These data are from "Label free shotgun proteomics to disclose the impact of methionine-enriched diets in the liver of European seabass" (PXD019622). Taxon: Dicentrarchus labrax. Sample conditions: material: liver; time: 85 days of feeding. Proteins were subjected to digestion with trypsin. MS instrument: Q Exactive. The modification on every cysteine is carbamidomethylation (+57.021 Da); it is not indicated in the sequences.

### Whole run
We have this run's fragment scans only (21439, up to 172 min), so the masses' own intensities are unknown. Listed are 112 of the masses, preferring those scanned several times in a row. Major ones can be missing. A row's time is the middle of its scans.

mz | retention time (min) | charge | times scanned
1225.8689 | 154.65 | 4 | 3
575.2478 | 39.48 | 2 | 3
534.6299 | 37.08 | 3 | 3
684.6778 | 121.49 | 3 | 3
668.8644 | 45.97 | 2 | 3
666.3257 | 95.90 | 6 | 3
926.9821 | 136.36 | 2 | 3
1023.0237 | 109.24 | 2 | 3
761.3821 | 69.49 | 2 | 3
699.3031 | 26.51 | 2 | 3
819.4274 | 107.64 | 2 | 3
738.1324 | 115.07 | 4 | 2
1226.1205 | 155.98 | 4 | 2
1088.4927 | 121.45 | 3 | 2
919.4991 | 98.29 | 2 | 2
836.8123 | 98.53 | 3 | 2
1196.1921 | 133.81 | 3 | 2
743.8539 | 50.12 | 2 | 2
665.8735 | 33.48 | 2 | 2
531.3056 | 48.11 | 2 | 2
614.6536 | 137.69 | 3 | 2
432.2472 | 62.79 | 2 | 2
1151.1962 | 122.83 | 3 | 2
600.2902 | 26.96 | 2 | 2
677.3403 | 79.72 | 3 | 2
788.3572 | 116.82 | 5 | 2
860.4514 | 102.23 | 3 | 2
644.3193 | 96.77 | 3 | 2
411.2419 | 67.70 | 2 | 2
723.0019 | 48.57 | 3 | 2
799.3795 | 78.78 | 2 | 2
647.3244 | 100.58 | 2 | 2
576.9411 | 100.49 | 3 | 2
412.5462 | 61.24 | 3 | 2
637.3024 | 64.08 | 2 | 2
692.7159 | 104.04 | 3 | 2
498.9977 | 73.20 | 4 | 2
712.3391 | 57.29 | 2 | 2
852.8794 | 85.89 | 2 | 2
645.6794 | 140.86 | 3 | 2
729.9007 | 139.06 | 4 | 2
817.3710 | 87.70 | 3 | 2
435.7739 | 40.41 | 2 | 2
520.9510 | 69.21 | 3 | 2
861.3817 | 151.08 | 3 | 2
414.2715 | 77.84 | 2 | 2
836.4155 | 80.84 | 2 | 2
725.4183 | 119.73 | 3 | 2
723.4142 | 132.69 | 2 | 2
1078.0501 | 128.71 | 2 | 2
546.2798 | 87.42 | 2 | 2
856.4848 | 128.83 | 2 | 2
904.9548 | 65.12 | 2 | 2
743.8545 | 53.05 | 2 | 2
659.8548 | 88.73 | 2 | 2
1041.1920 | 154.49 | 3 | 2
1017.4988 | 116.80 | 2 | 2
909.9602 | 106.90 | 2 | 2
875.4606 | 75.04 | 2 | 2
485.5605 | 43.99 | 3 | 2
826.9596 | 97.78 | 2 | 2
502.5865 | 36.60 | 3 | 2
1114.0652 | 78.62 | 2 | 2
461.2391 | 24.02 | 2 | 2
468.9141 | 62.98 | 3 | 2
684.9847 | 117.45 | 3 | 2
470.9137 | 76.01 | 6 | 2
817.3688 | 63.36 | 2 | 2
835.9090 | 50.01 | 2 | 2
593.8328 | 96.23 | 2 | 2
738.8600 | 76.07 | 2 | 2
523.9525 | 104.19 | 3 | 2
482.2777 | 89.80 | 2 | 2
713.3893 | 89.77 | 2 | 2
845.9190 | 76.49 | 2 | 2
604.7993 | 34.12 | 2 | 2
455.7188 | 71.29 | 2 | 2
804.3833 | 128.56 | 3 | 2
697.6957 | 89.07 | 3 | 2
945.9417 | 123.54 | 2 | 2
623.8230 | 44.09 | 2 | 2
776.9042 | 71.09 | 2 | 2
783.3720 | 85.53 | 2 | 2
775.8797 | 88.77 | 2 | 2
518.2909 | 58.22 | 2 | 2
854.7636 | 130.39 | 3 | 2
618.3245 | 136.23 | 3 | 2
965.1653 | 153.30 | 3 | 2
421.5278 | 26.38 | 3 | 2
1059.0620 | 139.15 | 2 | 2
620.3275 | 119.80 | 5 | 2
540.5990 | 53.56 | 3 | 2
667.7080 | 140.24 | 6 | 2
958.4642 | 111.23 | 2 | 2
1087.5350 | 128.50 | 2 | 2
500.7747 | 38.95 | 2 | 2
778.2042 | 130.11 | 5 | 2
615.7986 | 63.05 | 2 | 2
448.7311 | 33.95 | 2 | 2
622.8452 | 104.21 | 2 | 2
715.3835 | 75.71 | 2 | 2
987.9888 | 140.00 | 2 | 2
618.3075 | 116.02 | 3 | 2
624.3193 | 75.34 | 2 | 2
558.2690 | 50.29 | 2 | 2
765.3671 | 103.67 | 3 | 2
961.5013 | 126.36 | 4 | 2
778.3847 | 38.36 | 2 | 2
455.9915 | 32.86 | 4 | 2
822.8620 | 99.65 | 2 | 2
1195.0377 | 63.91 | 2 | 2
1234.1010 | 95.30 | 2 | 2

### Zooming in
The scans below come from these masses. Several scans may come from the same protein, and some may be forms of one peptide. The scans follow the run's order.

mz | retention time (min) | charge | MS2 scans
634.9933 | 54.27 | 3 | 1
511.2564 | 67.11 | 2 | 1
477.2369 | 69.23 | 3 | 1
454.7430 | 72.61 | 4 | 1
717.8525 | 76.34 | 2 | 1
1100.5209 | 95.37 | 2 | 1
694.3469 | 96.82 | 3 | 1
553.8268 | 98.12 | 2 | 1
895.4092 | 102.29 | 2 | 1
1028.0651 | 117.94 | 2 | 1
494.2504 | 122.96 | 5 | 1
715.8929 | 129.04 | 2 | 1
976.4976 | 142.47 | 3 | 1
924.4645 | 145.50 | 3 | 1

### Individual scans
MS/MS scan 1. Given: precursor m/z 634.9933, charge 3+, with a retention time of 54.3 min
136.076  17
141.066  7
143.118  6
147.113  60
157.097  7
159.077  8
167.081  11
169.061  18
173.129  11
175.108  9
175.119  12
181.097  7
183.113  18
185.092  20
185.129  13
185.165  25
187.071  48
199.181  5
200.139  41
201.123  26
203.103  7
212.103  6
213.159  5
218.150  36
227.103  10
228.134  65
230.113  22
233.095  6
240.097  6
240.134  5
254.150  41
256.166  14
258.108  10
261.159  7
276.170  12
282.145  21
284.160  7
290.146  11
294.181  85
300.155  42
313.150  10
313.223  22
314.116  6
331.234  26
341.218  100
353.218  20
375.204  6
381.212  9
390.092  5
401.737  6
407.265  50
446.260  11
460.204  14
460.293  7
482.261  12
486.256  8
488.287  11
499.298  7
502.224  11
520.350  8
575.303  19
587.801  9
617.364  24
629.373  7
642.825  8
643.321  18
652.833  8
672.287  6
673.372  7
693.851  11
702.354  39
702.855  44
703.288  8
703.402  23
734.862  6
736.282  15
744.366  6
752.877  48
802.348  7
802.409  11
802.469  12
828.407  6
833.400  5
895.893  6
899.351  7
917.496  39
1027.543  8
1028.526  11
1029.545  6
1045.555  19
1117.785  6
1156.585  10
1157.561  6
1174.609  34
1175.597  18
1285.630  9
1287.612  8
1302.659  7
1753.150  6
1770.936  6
Possible identities:
  EGIVTTQEQDVKEDIAK, probability 99%
Explained peaks:
y1 +K	147.113
y2 +A	218.150
y3 +I	331.234
y4 +D	446.260
y5 +E	575.303
y6 +K	703.402
y7 +V	802.469
y7++	401.737
y8 +D	917.496
y9 +Q	1045.555
y10++ +E	587.801
y11 +Q	1302.659
y12++ +T	702.354
y13++ +T	752.877
y14++ +V	802.409
b2 +EG	187.071
b3 +I	300.155
y2-H2O	200.139
y2-NH3	201.123
y3-H2O	313.223
y9-H2O	1027.543
y9-NH3	1028.526
y10-H2O	1156.585
y10-NH3	1157.561
y11-NH3	1285.630
y11-H2O++	642.825
y11-NH3++	643.321
y13-NH3++	744.366
b2-H2O	169.061
b3-H2O	282.145
b4-H2O	381.212
b5-H2O	482.261
a2	159.077
int. TTQE	460.204
int. KEDI	486.256
y12++ M+1	702.855

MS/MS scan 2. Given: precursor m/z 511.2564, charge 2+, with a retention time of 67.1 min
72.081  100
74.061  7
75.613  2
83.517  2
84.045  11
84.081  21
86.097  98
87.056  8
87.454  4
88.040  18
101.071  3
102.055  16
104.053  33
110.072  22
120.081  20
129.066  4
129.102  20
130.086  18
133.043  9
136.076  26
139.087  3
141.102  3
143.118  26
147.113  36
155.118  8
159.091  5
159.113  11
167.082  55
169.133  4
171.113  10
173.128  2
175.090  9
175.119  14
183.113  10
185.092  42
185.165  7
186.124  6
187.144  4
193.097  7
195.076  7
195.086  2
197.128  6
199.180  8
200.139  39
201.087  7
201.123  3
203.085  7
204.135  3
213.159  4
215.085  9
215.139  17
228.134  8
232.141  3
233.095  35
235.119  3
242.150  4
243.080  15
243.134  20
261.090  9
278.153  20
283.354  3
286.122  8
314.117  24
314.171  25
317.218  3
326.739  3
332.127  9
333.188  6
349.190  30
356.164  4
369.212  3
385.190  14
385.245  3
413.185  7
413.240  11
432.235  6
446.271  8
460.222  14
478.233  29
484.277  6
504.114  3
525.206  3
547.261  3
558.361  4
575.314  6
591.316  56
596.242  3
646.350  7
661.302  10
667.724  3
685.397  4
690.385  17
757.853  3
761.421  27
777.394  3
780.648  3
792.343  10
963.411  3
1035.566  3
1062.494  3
Possible identities:
  EMAVIEAMK, probability 99%
Explained peaks:
y1 +K	147.113
y2 +M	278.153
y3 +A	349.190
y4 +E	478.233
y5 +I	591.316
y6 +V	690.385
y7 +A	761.421
b2 +EM	261.090
b3 +A	332.127
y1-H2O	129.102
y1-NH3	130.086
y4-H2O	460.222
b2-H2O	243.080
b3-H2O	314.117
b4-H2O	413.185
a1	102.055
a2	233.095
int. AV-CO	143.118
int. AV	171.113
int. MA-CO	175.090
int. VI-CO	185.165
int. EA	201.087
int. MA	203.085
int. VI	213.159
int. IEA	314.171
int. AVIE	413.240
V immonium	72.081
E-H2O immonium	84.045
K-NH3 immonium	84.081
L/I immonium	86.097
M immonium	104.053
Probably co-isolated: EIMAELTGR, 2+, precursor 510.26. Ions: y1 175.119, y2 232.141, b2 243.134, y3 333.188, y4 446.271, y5 575.314, y6 646.350, y7 777.394

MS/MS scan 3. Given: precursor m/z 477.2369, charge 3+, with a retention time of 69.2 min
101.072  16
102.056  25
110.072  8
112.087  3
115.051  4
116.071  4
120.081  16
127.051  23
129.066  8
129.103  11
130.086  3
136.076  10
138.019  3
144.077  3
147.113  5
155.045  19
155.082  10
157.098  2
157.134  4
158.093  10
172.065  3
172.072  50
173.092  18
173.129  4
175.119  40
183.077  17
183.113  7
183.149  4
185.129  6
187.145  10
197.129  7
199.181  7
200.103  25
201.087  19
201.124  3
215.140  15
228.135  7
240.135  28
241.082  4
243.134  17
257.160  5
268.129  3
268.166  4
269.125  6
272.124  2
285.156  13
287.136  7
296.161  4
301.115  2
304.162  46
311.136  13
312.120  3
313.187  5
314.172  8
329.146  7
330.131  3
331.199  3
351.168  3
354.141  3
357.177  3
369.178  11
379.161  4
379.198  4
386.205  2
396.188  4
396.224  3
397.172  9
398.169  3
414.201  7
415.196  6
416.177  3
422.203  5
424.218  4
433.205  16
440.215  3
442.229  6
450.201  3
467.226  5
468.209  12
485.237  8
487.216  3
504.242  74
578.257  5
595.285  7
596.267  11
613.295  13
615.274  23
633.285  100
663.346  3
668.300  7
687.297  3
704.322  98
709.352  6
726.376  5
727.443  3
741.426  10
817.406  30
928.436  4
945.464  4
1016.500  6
Possible identities:
  GNLEAQIAEAEER, probability 99%
Explained peaks:
y1 +R	175.119
y2 +E	304.162
y3 +E	433.205
y4 +A	504.242
y5 +E	633.285
y6 +A	704.322
y7 +I	817.406
y8 +Q	945.464
y9 +A	1016.500
b2 +GN	172.072
b3 +L	285.156
b4 +E	414.201
b5 +A	485.237
b6 +Q	613.295
b7 +I	726.376
y1-NH3	158.093
y2-NH3	287.136
y3-H2O	415.196
y3-NH3	416.177
y4-NH3	487.216
y5-H2O	615.274
y6-NH3	687.297
y8-NH3	928.436
b2-NH3	155.045
b3-NH3	268.129
b4-H2O	396.188
b4-NH3	397.172
b5-H2O	467.226
b5-NH3	468.209
b6-H2O	595.285
b6-NH3	596.267
b7-NH3	709.352
a2	144.077
a3	257.160
a4	386.205
int. IA-CO	157.134
int. EA-CO	173.092
int. EA-H2O	183.077
int. IA	185.129
int. AQ	200.103
int. EA	201.087
int. LE-CO	215.140
int. NL	228.135
int. LE	243.134
int. AEA	272.124
int. LEA-H2O	296.161
int. EAQ-H2O	311.136
int. EAE-H2O	312.120
int. AQI	313.187
int. LEA	314.172
int. EAQ	329.146
int. EAE	330.131
int. NLE	357.177
int. LEAQ	442.229
Q immonium	101.072
E immonium	102.056
R-NH3 immonium	112.087

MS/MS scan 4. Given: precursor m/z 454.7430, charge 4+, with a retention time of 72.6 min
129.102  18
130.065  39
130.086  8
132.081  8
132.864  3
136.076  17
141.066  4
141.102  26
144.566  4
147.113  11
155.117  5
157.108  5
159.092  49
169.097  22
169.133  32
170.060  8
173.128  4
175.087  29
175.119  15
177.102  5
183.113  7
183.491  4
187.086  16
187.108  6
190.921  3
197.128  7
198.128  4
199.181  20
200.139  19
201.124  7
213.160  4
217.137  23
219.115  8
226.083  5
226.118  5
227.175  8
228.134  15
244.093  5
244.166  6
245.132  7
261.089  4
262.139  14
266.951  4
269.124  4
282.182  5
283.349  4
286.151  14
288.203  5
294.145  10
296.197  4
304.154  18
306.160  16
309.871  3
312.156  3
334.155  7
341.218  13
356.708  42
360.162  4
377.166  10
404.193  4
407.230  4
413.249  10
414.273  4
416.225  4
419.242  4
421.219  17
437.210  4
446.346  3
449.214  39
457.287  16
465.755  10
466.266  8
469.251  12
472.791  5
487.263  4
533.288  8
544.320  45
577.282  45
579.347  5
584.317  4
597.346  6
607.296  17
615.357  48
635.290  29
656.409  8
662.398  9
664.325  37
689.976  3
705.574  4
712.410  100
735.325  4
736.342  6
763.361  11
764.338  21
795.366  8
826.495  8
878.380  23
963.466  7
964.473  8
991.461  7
Possible identities:
  REYWENLLPASGRPK, probability 99%
Explained peaks:
y1 +K	147.113
y2 +P	244.166
y4 +GR	457.287
y5 +S	544.320
y6 +A	615.357
y7 +P	712.410
y7++	356.708
y8++ +L	413.249
b2 +RE	286.151
b3 +Y	449.214
b4 +W	635.290
b5 +E	764.338
b6 +N	878.380
b7 +L	991.461
y1-H2O	129.102
y1-NH3	130.086
y6-H2O	597.346
b2-NH3	269.124
a3	421.219
a4	607.296
a5	736.342
a7	963.466
int. LPA	282.182
int. NLL	341.218
int. PASGR	469.251
Y immonium	136.076
W immonium	159.092

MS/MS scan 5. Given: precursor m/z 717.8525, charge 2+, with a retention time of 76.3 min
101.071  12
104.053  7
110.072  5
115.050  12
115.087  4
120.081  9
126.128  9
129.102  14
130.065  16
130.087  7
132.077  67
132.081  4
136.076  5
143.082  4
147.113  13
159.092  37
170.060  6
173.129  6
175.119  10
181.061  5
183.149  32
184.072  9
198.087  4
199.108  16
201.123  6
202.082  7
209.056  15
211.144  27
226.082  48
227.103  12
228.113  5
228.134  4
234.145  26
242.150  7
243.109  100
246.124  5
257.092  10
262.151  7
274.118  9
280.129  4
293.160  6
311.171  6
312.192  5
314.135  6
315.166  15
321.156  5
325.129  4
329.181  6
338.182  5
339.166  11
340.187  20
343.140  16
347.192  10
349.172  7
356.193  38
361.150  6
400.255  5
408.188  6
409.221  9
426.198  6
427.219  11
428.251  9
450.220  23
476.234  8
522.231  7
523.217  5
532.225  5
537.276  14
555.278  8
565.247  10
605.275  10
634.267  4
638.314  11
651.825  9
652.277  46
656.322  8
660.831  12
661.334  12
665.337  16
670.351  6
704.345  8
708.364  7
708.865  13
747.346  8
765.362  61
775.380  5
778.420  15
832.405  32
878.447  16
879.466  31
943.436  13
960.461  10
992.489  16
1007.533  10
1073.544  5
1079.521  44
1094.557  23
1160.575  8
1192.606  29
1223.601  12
Possible identities:
  NQLSNILSDTDSK, probability 90%
Explained peaks:
y1 +K	147.113
y2 +S	234.145
y3 +D	349.172
y4 +T	450.220
y5 +D	565.247
y6 +S	652.277
y7 +L	765.362
y8 +I	878.447
y9 +N	992.489
y10 +S	1079.521
y11 +L	1192.606
y12++ +Q	660.831
b2 +NQ	243.109
b3 +L	356.193
b6 +SNI	670.351
y1-H2O	129.102
y1-NH3	130.087
y6-H2O	634.267
y7-H2O	747.346
y12-H2O++	651.825
b2-NH3	226.082
b3-H2O	338.182
b3-NH3	339.166
b4-NH3	426.198
int. QLS-H2O	311.171
int. LSN	315.166
int. QLS	329.181
int. LSNI	428.251
Q immonium	101.071
y12++ M+1	661.334

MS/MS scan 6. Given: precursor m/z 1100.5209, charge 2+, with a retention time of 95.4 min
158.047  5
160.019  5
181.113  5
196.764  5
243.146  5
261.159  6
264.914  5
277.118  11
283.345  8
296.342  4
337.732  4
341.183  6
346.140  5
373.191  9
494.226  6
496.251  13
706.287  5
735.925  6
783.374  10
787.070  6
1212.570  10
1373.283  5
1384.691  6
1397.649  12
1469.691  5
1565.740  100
Possible identities:
  FESSALPAGQQTNLMEYASR, probability 90%
Explained peaks:
y4	496.251
y10	1212.570
y12 +GQ	1397.649
y14 +PA	1565.740
y14++	783.374
b2 +FE	277.118
b3-H2O	346.140

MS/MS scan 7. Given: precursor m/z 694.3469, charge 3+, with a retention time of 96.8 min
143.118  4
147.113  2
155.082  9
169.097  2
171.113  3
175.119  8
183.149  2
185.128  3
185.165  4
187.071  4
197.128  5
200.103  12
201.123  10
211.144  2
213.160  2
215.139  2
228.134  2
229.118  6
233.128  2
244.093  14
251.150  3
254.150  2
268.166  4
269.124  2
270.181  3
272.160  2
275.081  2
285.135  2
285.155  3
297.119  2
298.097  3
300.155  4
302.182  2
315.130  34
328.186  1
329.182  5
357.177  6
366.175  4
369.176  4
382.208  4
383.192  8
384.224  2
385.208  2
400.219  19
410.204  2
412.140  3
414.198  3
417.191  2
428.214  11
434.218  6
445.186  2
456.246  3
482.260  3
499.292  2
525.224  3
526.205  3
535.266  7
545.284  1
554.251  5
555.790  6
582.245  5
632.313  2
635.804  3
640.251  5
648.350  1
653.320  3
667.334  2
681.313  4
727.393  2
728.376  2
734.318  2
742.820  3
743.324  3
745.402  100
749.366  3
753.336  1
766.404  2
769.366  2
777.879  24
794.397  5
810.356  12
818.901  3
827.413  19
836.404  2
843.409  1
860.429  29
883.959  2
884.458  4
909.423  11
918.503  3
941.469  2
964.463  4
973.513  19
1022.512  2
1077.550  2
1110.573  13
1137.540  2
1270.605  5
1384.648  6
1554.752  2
Possible identities:
  AGADIVGINCHLDPLTCVR, probability 99%
Explained peaks:
y1 +R	175.119
y3 +CV	434.218
y4 +T	535.266
y5 +L	648.350
y6 +P	745.402
y7 +D	860.429
y8 +L	973.513
y9 +H	1110.573
y9++	555.790
y10 +C	1270.605
y10++	635.804
y11 +N	1384.648
y12++ +I	749.366
y13 +G	1554.752
y13++	777.879
y14++ +V	827.413
y15++ +I	883.959
y16++ +D	941.469
b3 +AGA	200.103
b4 +D	315.130
b5 +I	428.214
y3-NH3	417.191
y6-H2O	727.393
y6-NH3	728.376
y7-NH3	843.409
y13-NH3++	769.366
y14-NH3++	818.901
b4-H2O	297.119
b5-H2O	410.204
b9-NH3	794.397
a5	400.219
int. GI-CO	143.118
int. GI	171.113
int. PL-CO	183.149
int. IV-CO	185.165
int. AD	187.071
int. LT-H2O	197.128
int. DI-CO	201.123
int. PL	211.144
int. IV	213.160
int. LT	215.139
int. IN	228.134
int. DI	229.118
int. GAD	244.093
int. HL	251.150
int. IVG	270.181
int. NC	275.081
int. GIN	285.155
int. CH	298.097
int. ADI	300.155
int. DIV	328.186
int. GADI	357.177
int. HLD	366.175
int. VGIN	384.224
int. DIVG	385.208
int. NCH	412.140
int. GINC	445.186
int. INCH	525.224
int. CHLD	526.205
y15++ M+1	884.458

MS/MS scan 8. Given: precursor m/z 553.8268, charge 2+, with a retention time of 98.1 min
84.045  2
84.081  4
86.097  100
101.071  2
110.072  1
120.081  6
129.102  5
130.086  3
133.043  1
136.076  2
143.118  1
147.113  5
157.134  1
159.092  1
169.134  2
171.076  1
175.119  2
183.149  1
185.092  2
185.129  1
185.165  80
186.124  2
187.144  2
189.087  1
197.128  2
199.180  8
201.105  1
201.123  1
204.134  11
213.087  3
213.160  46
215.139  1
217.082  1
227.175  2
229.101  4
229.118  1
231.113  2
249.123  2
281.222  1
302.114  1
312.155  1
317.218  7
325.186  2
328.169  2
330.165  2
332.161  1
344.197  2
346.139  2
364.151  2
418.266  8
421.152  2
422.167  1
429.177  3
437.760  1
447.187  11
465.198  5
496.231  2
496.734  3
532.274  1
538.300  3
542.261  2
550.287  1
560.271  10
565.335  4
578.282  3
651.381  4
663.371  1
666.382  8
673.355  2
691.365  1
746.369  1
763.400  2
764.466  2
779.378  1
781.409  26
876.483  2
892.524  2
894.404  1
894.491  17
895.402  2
Possible identities:
  VLIN(deam)TFTIGK, probability 99%
Explained peaks:
y1 +K	147.113
y2 +G	204.134
y3 +I	317.218
y4 +T	418.266
y5 +F	565.335
y6 +T	666.382
y7 +N(deam)	781.409
y8 +I	894.491
b2 +VL	213.160
y1-H2O	129.102
y1-NH3	130.086
y2-H2O	186.124
y7-H2O	763.400
y8-H2O	876.483
a2	185.165
int. TI-CO	187.144
int. N(deam)T-CO	189.087
int. TI-H2O	197.128
int. LI-CO	199.180
int. IN(deam)-CO	201.123
int. TI	215.139
int. N(deam)T	217.082
int. LI	227.175
int. IN(deam)	229.118
int. TF-H2O	231.113
int. TF	249.123
int. IN(deam)T-H2O	312.155
int. IN(deam)T	330.165
int. N(deam)TF-H2O	346.139
int. N(deam)TF	364.151
int. N(deam)TFT	465.198
K-NH3 immonium	84.081
L/I immonium	86.097
F immonium	120.081

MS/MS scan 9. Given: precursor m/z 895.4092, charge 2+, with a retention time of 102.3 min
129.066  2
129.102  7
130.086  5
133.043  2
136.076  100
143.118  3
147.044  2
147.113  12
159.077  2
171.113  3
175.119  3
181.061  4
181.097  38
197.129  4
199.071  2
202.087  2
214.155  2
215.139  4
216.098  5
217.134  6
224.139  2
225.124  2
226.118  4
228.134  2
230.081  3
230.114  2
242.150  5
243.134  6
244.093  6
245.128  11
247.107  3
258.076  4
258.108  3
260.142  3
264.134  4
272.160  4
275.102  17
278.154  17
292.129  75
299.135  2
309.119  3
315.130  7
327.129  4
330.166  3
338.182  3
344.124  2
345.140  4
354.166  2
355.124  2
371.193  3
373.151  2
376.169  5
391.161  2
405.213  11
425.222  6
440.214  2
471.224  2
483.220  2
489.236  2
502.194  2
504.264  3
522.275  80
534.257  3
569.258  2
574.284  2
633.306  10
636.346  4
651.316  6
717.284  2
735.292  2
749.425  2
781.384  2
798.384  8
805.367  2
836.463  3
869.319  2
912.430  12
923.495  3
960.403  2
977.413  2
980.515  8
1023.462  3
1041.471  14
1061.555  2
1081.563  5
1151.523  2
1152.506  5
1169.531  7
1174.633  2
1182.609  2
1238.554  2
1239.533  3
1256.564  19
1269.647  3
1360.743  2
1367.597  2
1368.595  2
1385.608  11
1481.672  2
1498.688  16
Possible identities:
  YQLESQENFEPFMK, probability 99%
Explained peaks:
y1 +K	147.113
y2 +M	278.154
y3 +F	425.222
y4 +P	522.275
y5 +E	651.316
y6 +F	798.384
y7 +N	912.430
y8 +E	1041.471
y9 +Q	1169.531
y10 +S	1256.564
y11 +E	1385.608
y12 +L	1498.688
b2 +YQ	292.129
b3 +L	405.213
b4 +E	534.257
y1-H2O	129.102
y1-NH3	130.086
y2-H2O	260.142
y4-H2O	504.264
y5-H2O	633.306
y8-H2O	1023.462
y9-H2O	1151.523
y9-NH3	1152.506
y10-H2O	1238.554
y10-NH3	1239.533
y11-H2O	1367.597
y12-NH3	1481.672
y13-NH3++	805.367
b2-NH3	275.102
a2	264.134
int. QL-CO	214.155
int. LE-CO	215.139
int. SQ	216.098
int. PF-CO	217.134
int. LE-H2O	225.124
int. QE-CO	230.114
int. QL	242.150
int. LE	243.134
int. EN	244.093
int. PF	245.128
int. QE	258.108
int. ESQ-H2O	327.129
int. LES	330.166
int. ESQ	345.140
int. QLE	371.193
int. ENF-H2O	373.151
int. PFM	376.169
int. ENF	391.161
Y immonium	136.076
y11-H2O M+1	1368.595

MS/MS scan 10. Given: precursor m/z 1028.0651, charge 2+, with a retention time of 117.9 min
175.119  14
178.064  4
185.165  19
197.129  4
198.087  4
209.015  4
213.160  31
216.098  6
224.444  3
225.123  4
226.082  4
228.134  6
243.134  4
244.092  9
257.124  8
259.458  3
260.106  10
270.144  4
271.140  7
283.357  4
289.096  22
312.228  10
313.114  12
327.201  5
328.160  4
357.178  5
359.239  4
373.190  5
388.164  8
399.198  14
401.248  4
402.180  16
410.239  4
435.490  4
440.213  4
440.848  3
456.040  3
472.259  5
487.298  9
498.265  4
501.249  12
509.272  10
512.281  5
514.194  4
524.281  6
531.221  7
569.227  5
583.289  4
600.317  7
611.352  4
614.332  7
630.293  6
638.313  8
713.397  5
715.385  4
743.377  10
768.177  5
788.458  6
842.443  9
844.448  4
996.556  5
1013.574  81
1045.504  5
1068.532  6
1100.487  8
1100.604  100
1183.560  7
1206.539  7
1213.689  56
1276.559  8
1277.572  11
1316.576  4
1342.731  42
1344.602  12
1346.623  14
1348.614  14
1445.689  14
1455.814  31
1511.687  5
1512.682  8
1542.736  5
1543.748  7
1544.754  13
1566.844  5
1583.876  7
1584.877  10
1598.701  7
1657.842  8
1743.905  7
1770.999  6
Possible identities:
  VLVCQLEISPQTSLQALR, probability 99%
Explained peaks:
y1 +R	175.119
y3 +AL	359.239
y4 +Q	487.298
y7 +TSL	788.458
y9 +PQ	1013.574
y10 +S	1100.604
y11 +I	1213.689
y12 +E	1342.731
y13 +L	1455.814
y14 +Q	1583.876
y15 +C	1743.905
b2 +VL	213.160
b3 +V	312.228
b4 +C	472.259
b5 +Q	600.317
b6 +L	713.397
b7 +E	842.443
y14-NH3	1566.844
b5-NH3	583.289
a2	185.165
int. LE-H2O	225.123
int. LE	243.134
int. VC	260.106
int. CQ	289.096
int. LVC	373.190
int. VCQ	388.164
int. CQL	402.180
int. LVCQ	501.249
int. CQLE	531.221
y14 M+1	1584.877

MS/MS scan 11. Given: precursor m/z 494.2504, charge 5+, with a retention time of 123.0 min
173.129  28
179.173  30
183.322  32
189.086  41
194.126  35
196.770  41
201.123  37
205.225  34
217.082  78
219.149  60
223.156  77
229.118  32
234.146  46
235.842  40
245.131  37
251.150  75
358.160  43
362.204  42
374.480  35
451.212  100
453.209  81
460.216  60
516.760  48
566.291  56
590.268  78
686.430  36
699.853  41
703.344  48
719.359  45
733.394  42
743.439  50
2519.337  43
Possible identities:
  HLSDHLSELVEHTLHDLEQSK, probability 99%
Explained peaks:
y2 +SK	234.146
y3 +Q	362.204
y6 +DLE	719.359
b2 +HL	251.150
b4 +SD	453.209
b5 +H	590.268
b6 +L	703.344
b8++ +SE	460.216
b9++ +L	516.760
b10++ +V	566.291
b8-H2O++	451.212
a2	223.156
int. LS-CO	173.129
int. SE-CO	189.086
int. LS	201.123
int. SE	217.082
int. VE	229.118
int. DLE	358.160

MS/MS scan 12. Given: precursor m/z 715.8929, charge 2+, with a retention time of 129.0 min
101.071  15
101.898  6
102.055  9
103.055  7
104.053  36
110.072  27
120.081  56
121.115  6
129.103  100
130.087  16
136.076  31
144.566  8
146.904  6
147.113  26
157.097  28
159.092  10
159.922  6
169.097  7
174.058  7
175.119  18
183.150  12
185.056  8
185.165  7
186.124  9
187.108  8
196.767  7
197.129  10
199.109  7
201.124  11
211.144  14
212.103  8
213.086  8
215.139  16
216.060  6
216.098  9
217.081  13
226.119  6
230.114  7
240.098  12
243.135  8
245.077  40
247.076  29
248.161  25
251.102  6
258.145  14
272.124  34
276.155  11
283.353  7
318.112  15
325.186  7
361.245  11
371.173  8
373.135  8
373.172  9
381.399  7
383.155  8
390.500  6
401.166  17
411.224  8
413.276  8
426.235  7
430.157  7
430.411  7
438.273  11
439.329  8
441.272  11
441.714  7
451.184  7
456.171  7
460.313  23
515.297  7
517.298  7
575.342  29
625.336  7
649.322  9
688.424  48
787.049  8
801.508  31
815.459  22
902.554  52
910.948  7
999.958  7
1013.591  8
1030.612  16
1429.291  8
Possible identities:
  GVDEQTIIDVLTK, probability 99%
Explained peaks:
y1 +K	147.113
y2 +T	248.161
y3 +L	361.245
y4 +V	460.313
y5 +D	575.342
y6 +I	688.424
y7 +I	801.508
y8 +T	902.554
y9 +Q	1030.612
b2 +GV	157.097
b3 +D	272.124
b4 +E	401.166
y1-NH3	130.087
y9-NH3	1013.591
b4-H2O	383.155
a2	129.103
a4	373.172
int. DEQ	373.135
int. IIDV	441.272
Q immonium	101.071
E immonium	102.055

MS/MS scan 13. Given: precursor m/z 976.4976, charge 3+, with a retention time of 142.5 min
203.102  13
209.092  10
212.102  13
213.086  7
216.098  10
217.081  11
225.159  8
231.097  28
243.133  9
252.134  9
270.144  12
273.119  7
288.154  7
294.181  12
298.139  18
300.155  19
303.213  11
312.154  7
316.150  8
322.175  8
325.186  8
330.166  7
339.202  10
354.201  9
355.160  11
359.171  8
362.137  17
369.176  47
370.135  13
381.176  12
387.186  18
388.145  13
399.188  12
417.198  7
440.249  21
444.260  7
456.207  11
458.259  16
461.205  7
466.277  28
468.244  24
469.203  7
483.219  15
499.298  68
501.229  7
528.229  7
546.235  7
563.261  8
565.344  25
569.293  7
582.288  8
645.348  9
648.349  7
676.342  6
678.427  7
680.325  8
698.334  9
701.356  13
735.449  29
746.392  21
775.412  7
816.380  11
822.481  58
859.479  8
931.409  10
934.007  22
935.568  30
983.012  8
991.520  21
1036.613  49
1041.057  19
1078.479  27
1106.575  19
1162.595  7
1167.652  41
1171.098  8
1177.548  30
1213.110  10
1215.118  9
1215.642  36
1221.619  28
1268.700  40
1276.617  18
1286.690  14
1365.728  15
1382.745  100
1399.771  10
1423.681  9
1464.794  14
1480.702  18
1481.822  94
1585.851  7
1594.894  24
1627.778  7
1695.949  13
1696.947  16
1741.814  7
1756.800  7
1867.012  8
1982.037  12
Possible identities:
  GIESVTEMVDGNTIVNTMTLSGIVYKR, probability 99%
Explained peaks:
y2 +KR	303.213
y3 +Y	466.277
y4 +V	565.344
y5 +I	678.427
y6 +G	735.449
y7 +S	822.481
y8 +L	935.568
y9 +T	1036.613
y10 +M	1167.652
y11 +T	1268.700
y12 +N	1382.745
y13 +V	1481.822
y14 +I	1594.894
y15 +T	1695.949
y17 +GN	1867.012
y17++	934.007
y18 +D	1982.037
y18++	991.520
y19++ +V	1041.057
y20++ +M	1106.575
y21++ +E	1171.098
y22++ +T	1221.619
b3 +GIE	300.155
b4 +S	387.186
y12-NH3	1365.728
y13-NH3	1464.794
y18-NH3++	983.012
y22-NH3++	1213.110
b4-H2O	369.176
b5-H2O	468.244
b6-H2O	569.293
b7-H2O	698.334
int. TE-CO	203.102
int. TE-H2O	213.086
int. NT	216.098
int. ES	217.081
int. TE	231.097
int. IE	243.133
int. SVT-H2O	270.144
int. GNT	273.119
int. SVT	288.154
int. ESV-H2O	298.139
int. IES-H2O	312.154
int. ESV	316.150
int. IES	330.166
int. TEM	362.137
int. DGNT	388.145
int. ESVT	417.198
int. VTEM	461.205
y15 M+1	1696.947

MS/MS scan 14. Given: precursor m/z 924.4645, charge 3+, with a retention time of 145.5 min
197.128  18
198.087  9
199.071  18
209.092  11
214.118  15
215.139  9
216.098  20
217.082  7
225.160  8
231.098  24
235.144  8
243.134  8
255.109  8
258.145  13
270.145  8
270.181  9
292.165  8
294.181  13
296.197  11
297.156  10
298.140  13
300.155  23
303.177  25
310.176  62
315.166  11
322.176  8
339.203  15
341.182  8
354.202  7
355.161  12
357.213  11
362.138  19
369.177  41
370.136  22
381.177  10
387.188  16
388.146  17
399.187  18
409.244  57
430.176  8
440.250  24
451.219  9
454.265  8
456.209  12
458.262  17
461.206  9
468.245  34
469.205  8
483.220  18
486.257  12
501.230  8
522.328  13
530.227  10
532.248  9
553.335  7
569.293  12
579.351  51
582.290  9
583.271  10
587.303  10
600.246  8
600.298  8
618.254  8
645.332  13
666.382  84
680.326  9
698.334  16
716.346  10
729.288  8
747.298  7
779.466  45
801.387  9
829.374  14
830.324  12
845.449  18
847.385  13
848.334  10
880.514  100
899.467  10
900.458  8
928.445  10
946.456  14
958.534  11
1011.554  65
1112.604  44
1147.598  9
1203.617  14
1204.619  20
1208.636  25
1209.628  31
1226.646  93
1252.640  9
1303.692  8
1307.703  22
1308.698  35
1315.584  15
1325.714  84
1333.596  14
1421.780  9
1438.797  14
Compared with scan 13, this peptide measures about 156.10 Da lighter. Shared peaks include that scan's b3 and b4. Moved by the same mass: that scan's y3 to 310.176 (y2 here), y4 to 409.244 (y3 here), y5 to 522.328 (y4 here), y6 to 579.351 (y5 here), y7 to 666.382 (y6 here).
Possible identities:
  GIESVTEMVDGNTIVNTMTLSGIVYK, probability 99%
Explained peaks:
y2 +YK	310.176
y3 +V	409.244
y4 +I	522.328
y5 +G	579.351
y6 +S	666.382
y7 +L	779.466
y8 +T	880.514
y9 +M	1011.554
y10 +T	1112.604
y11 +N	1226.646
y12 +V	1325.714
y13 +I	1438.797
b3 +GIE	300.155
b4 +S	387.188
b5 +V	486.257
b6 +T	587.303
b7 +E	716.346
b8 +M	847.385
b9 +V	946.456
b13	1333.596
y2-H2O	292.165
y11-H2O	1208.636
y11-NH3	1209.628
y12-H2O	1307.703
y12-NH3	1308.698
y13-NH3	1421.780
b4-H2O	369.177
b5-H2O	468.245
b6-H2O	569.293
b7-H2O	698.334
b8-H2O	829.374
b9-H2O	928.445
b13-H2O	1315.584
a5	458.262
int. TI-H2O	197.128
int. NT-H2O	198.087
int. ES-H2O	199.071
int. VN	214.118
int. TI	215.139
int. NT	216.098
int. ES	217.082
int. TE	231.098
int. IE	243.134
int. LSG	258.145
int. GIV	270.181
int. VNT-H2O	297.156
int. VNT	315.166
int. SGIV	357.213
int. TEM	362.138
int. DGNT	388.146
int. VTEM	461.206

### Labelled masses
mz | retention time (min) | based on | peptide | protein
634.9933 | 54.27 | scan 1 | EGIVTTQEQDVKEDIAK | trap1
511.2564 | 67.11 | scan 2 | EMAVIEAMK | ethanolamine-phosphate cytidylyltransferase (A0A8C4GQV5)
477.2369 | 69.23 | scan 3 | GNLEAQIAEAEER | krt5 (or a close relative)
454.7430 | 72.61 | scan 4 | REYWENLLPASGRPK | Hcy-binding domain-containing protein (A0A8C4NYQ9)
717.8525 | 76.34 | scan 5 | NQLSNILSDTDSK | S100 calcium binding protein U (A0A8C4GSZ8)
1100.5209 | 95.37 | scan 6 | FESSALPAGQQTNLMEYASR | trap1
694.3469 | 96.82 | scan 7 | AGADIVGINCHLDPLTCVR | a variant or close relative of Hcy-binding domain-containing protein (A0A8C4NYQ9)
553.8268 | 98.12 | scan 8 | VLIN(deam)TFTIGK | Fatty acid-binding protein, liver (A0A8P4KIZ9)
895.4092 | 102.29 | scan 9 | YQLESQENFEPFMK | Fatty acid-binding protein, liver (A0A8P4KIZ9)
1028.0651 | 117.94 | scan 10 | VLVCQLEISPQTSLQALR | RBKS
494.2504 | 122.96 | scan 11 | HLSDHLSELVEHTLHDLEQSK | snrnp200
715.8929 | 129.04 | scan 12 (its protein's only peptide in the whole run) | GVDEQTIIDVLTK | Annexin (A0A8C4HIN5) (rests on one peptide)
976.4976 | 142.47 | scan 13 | GIESVTEMVDGNTIVNTMTLSGIVYKR | Fatty acid-binding protein, liver (A0A8P4KIZ9)
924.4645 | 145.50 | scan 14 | GIESVTEMVDGNTIVNTMTLSGIVYK | Fatty acid-binding protein, liver (A0A8P4KIZ9)

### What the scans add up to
- Scans 1 and 6: 2 peptides of Heat shock protein 75 kDa, mitochondrial (trap1, A0A8P4GB56). These scans cover residues 465-481 and 485-504 of its 719 residues.
- Scans 4 and 7: 2 peptides of Hcy-binding domain-containing protein (A0A8C4NYQ9) or of its close relatives.
- Scans 8, 9, 13 and 14: 4 peptides of Fatty acid-binding protein, liver (LOC127376399, A0A8P4KIZ9). These scans cover residues 7-20, 58-67 and 96-122 of its 127 residues.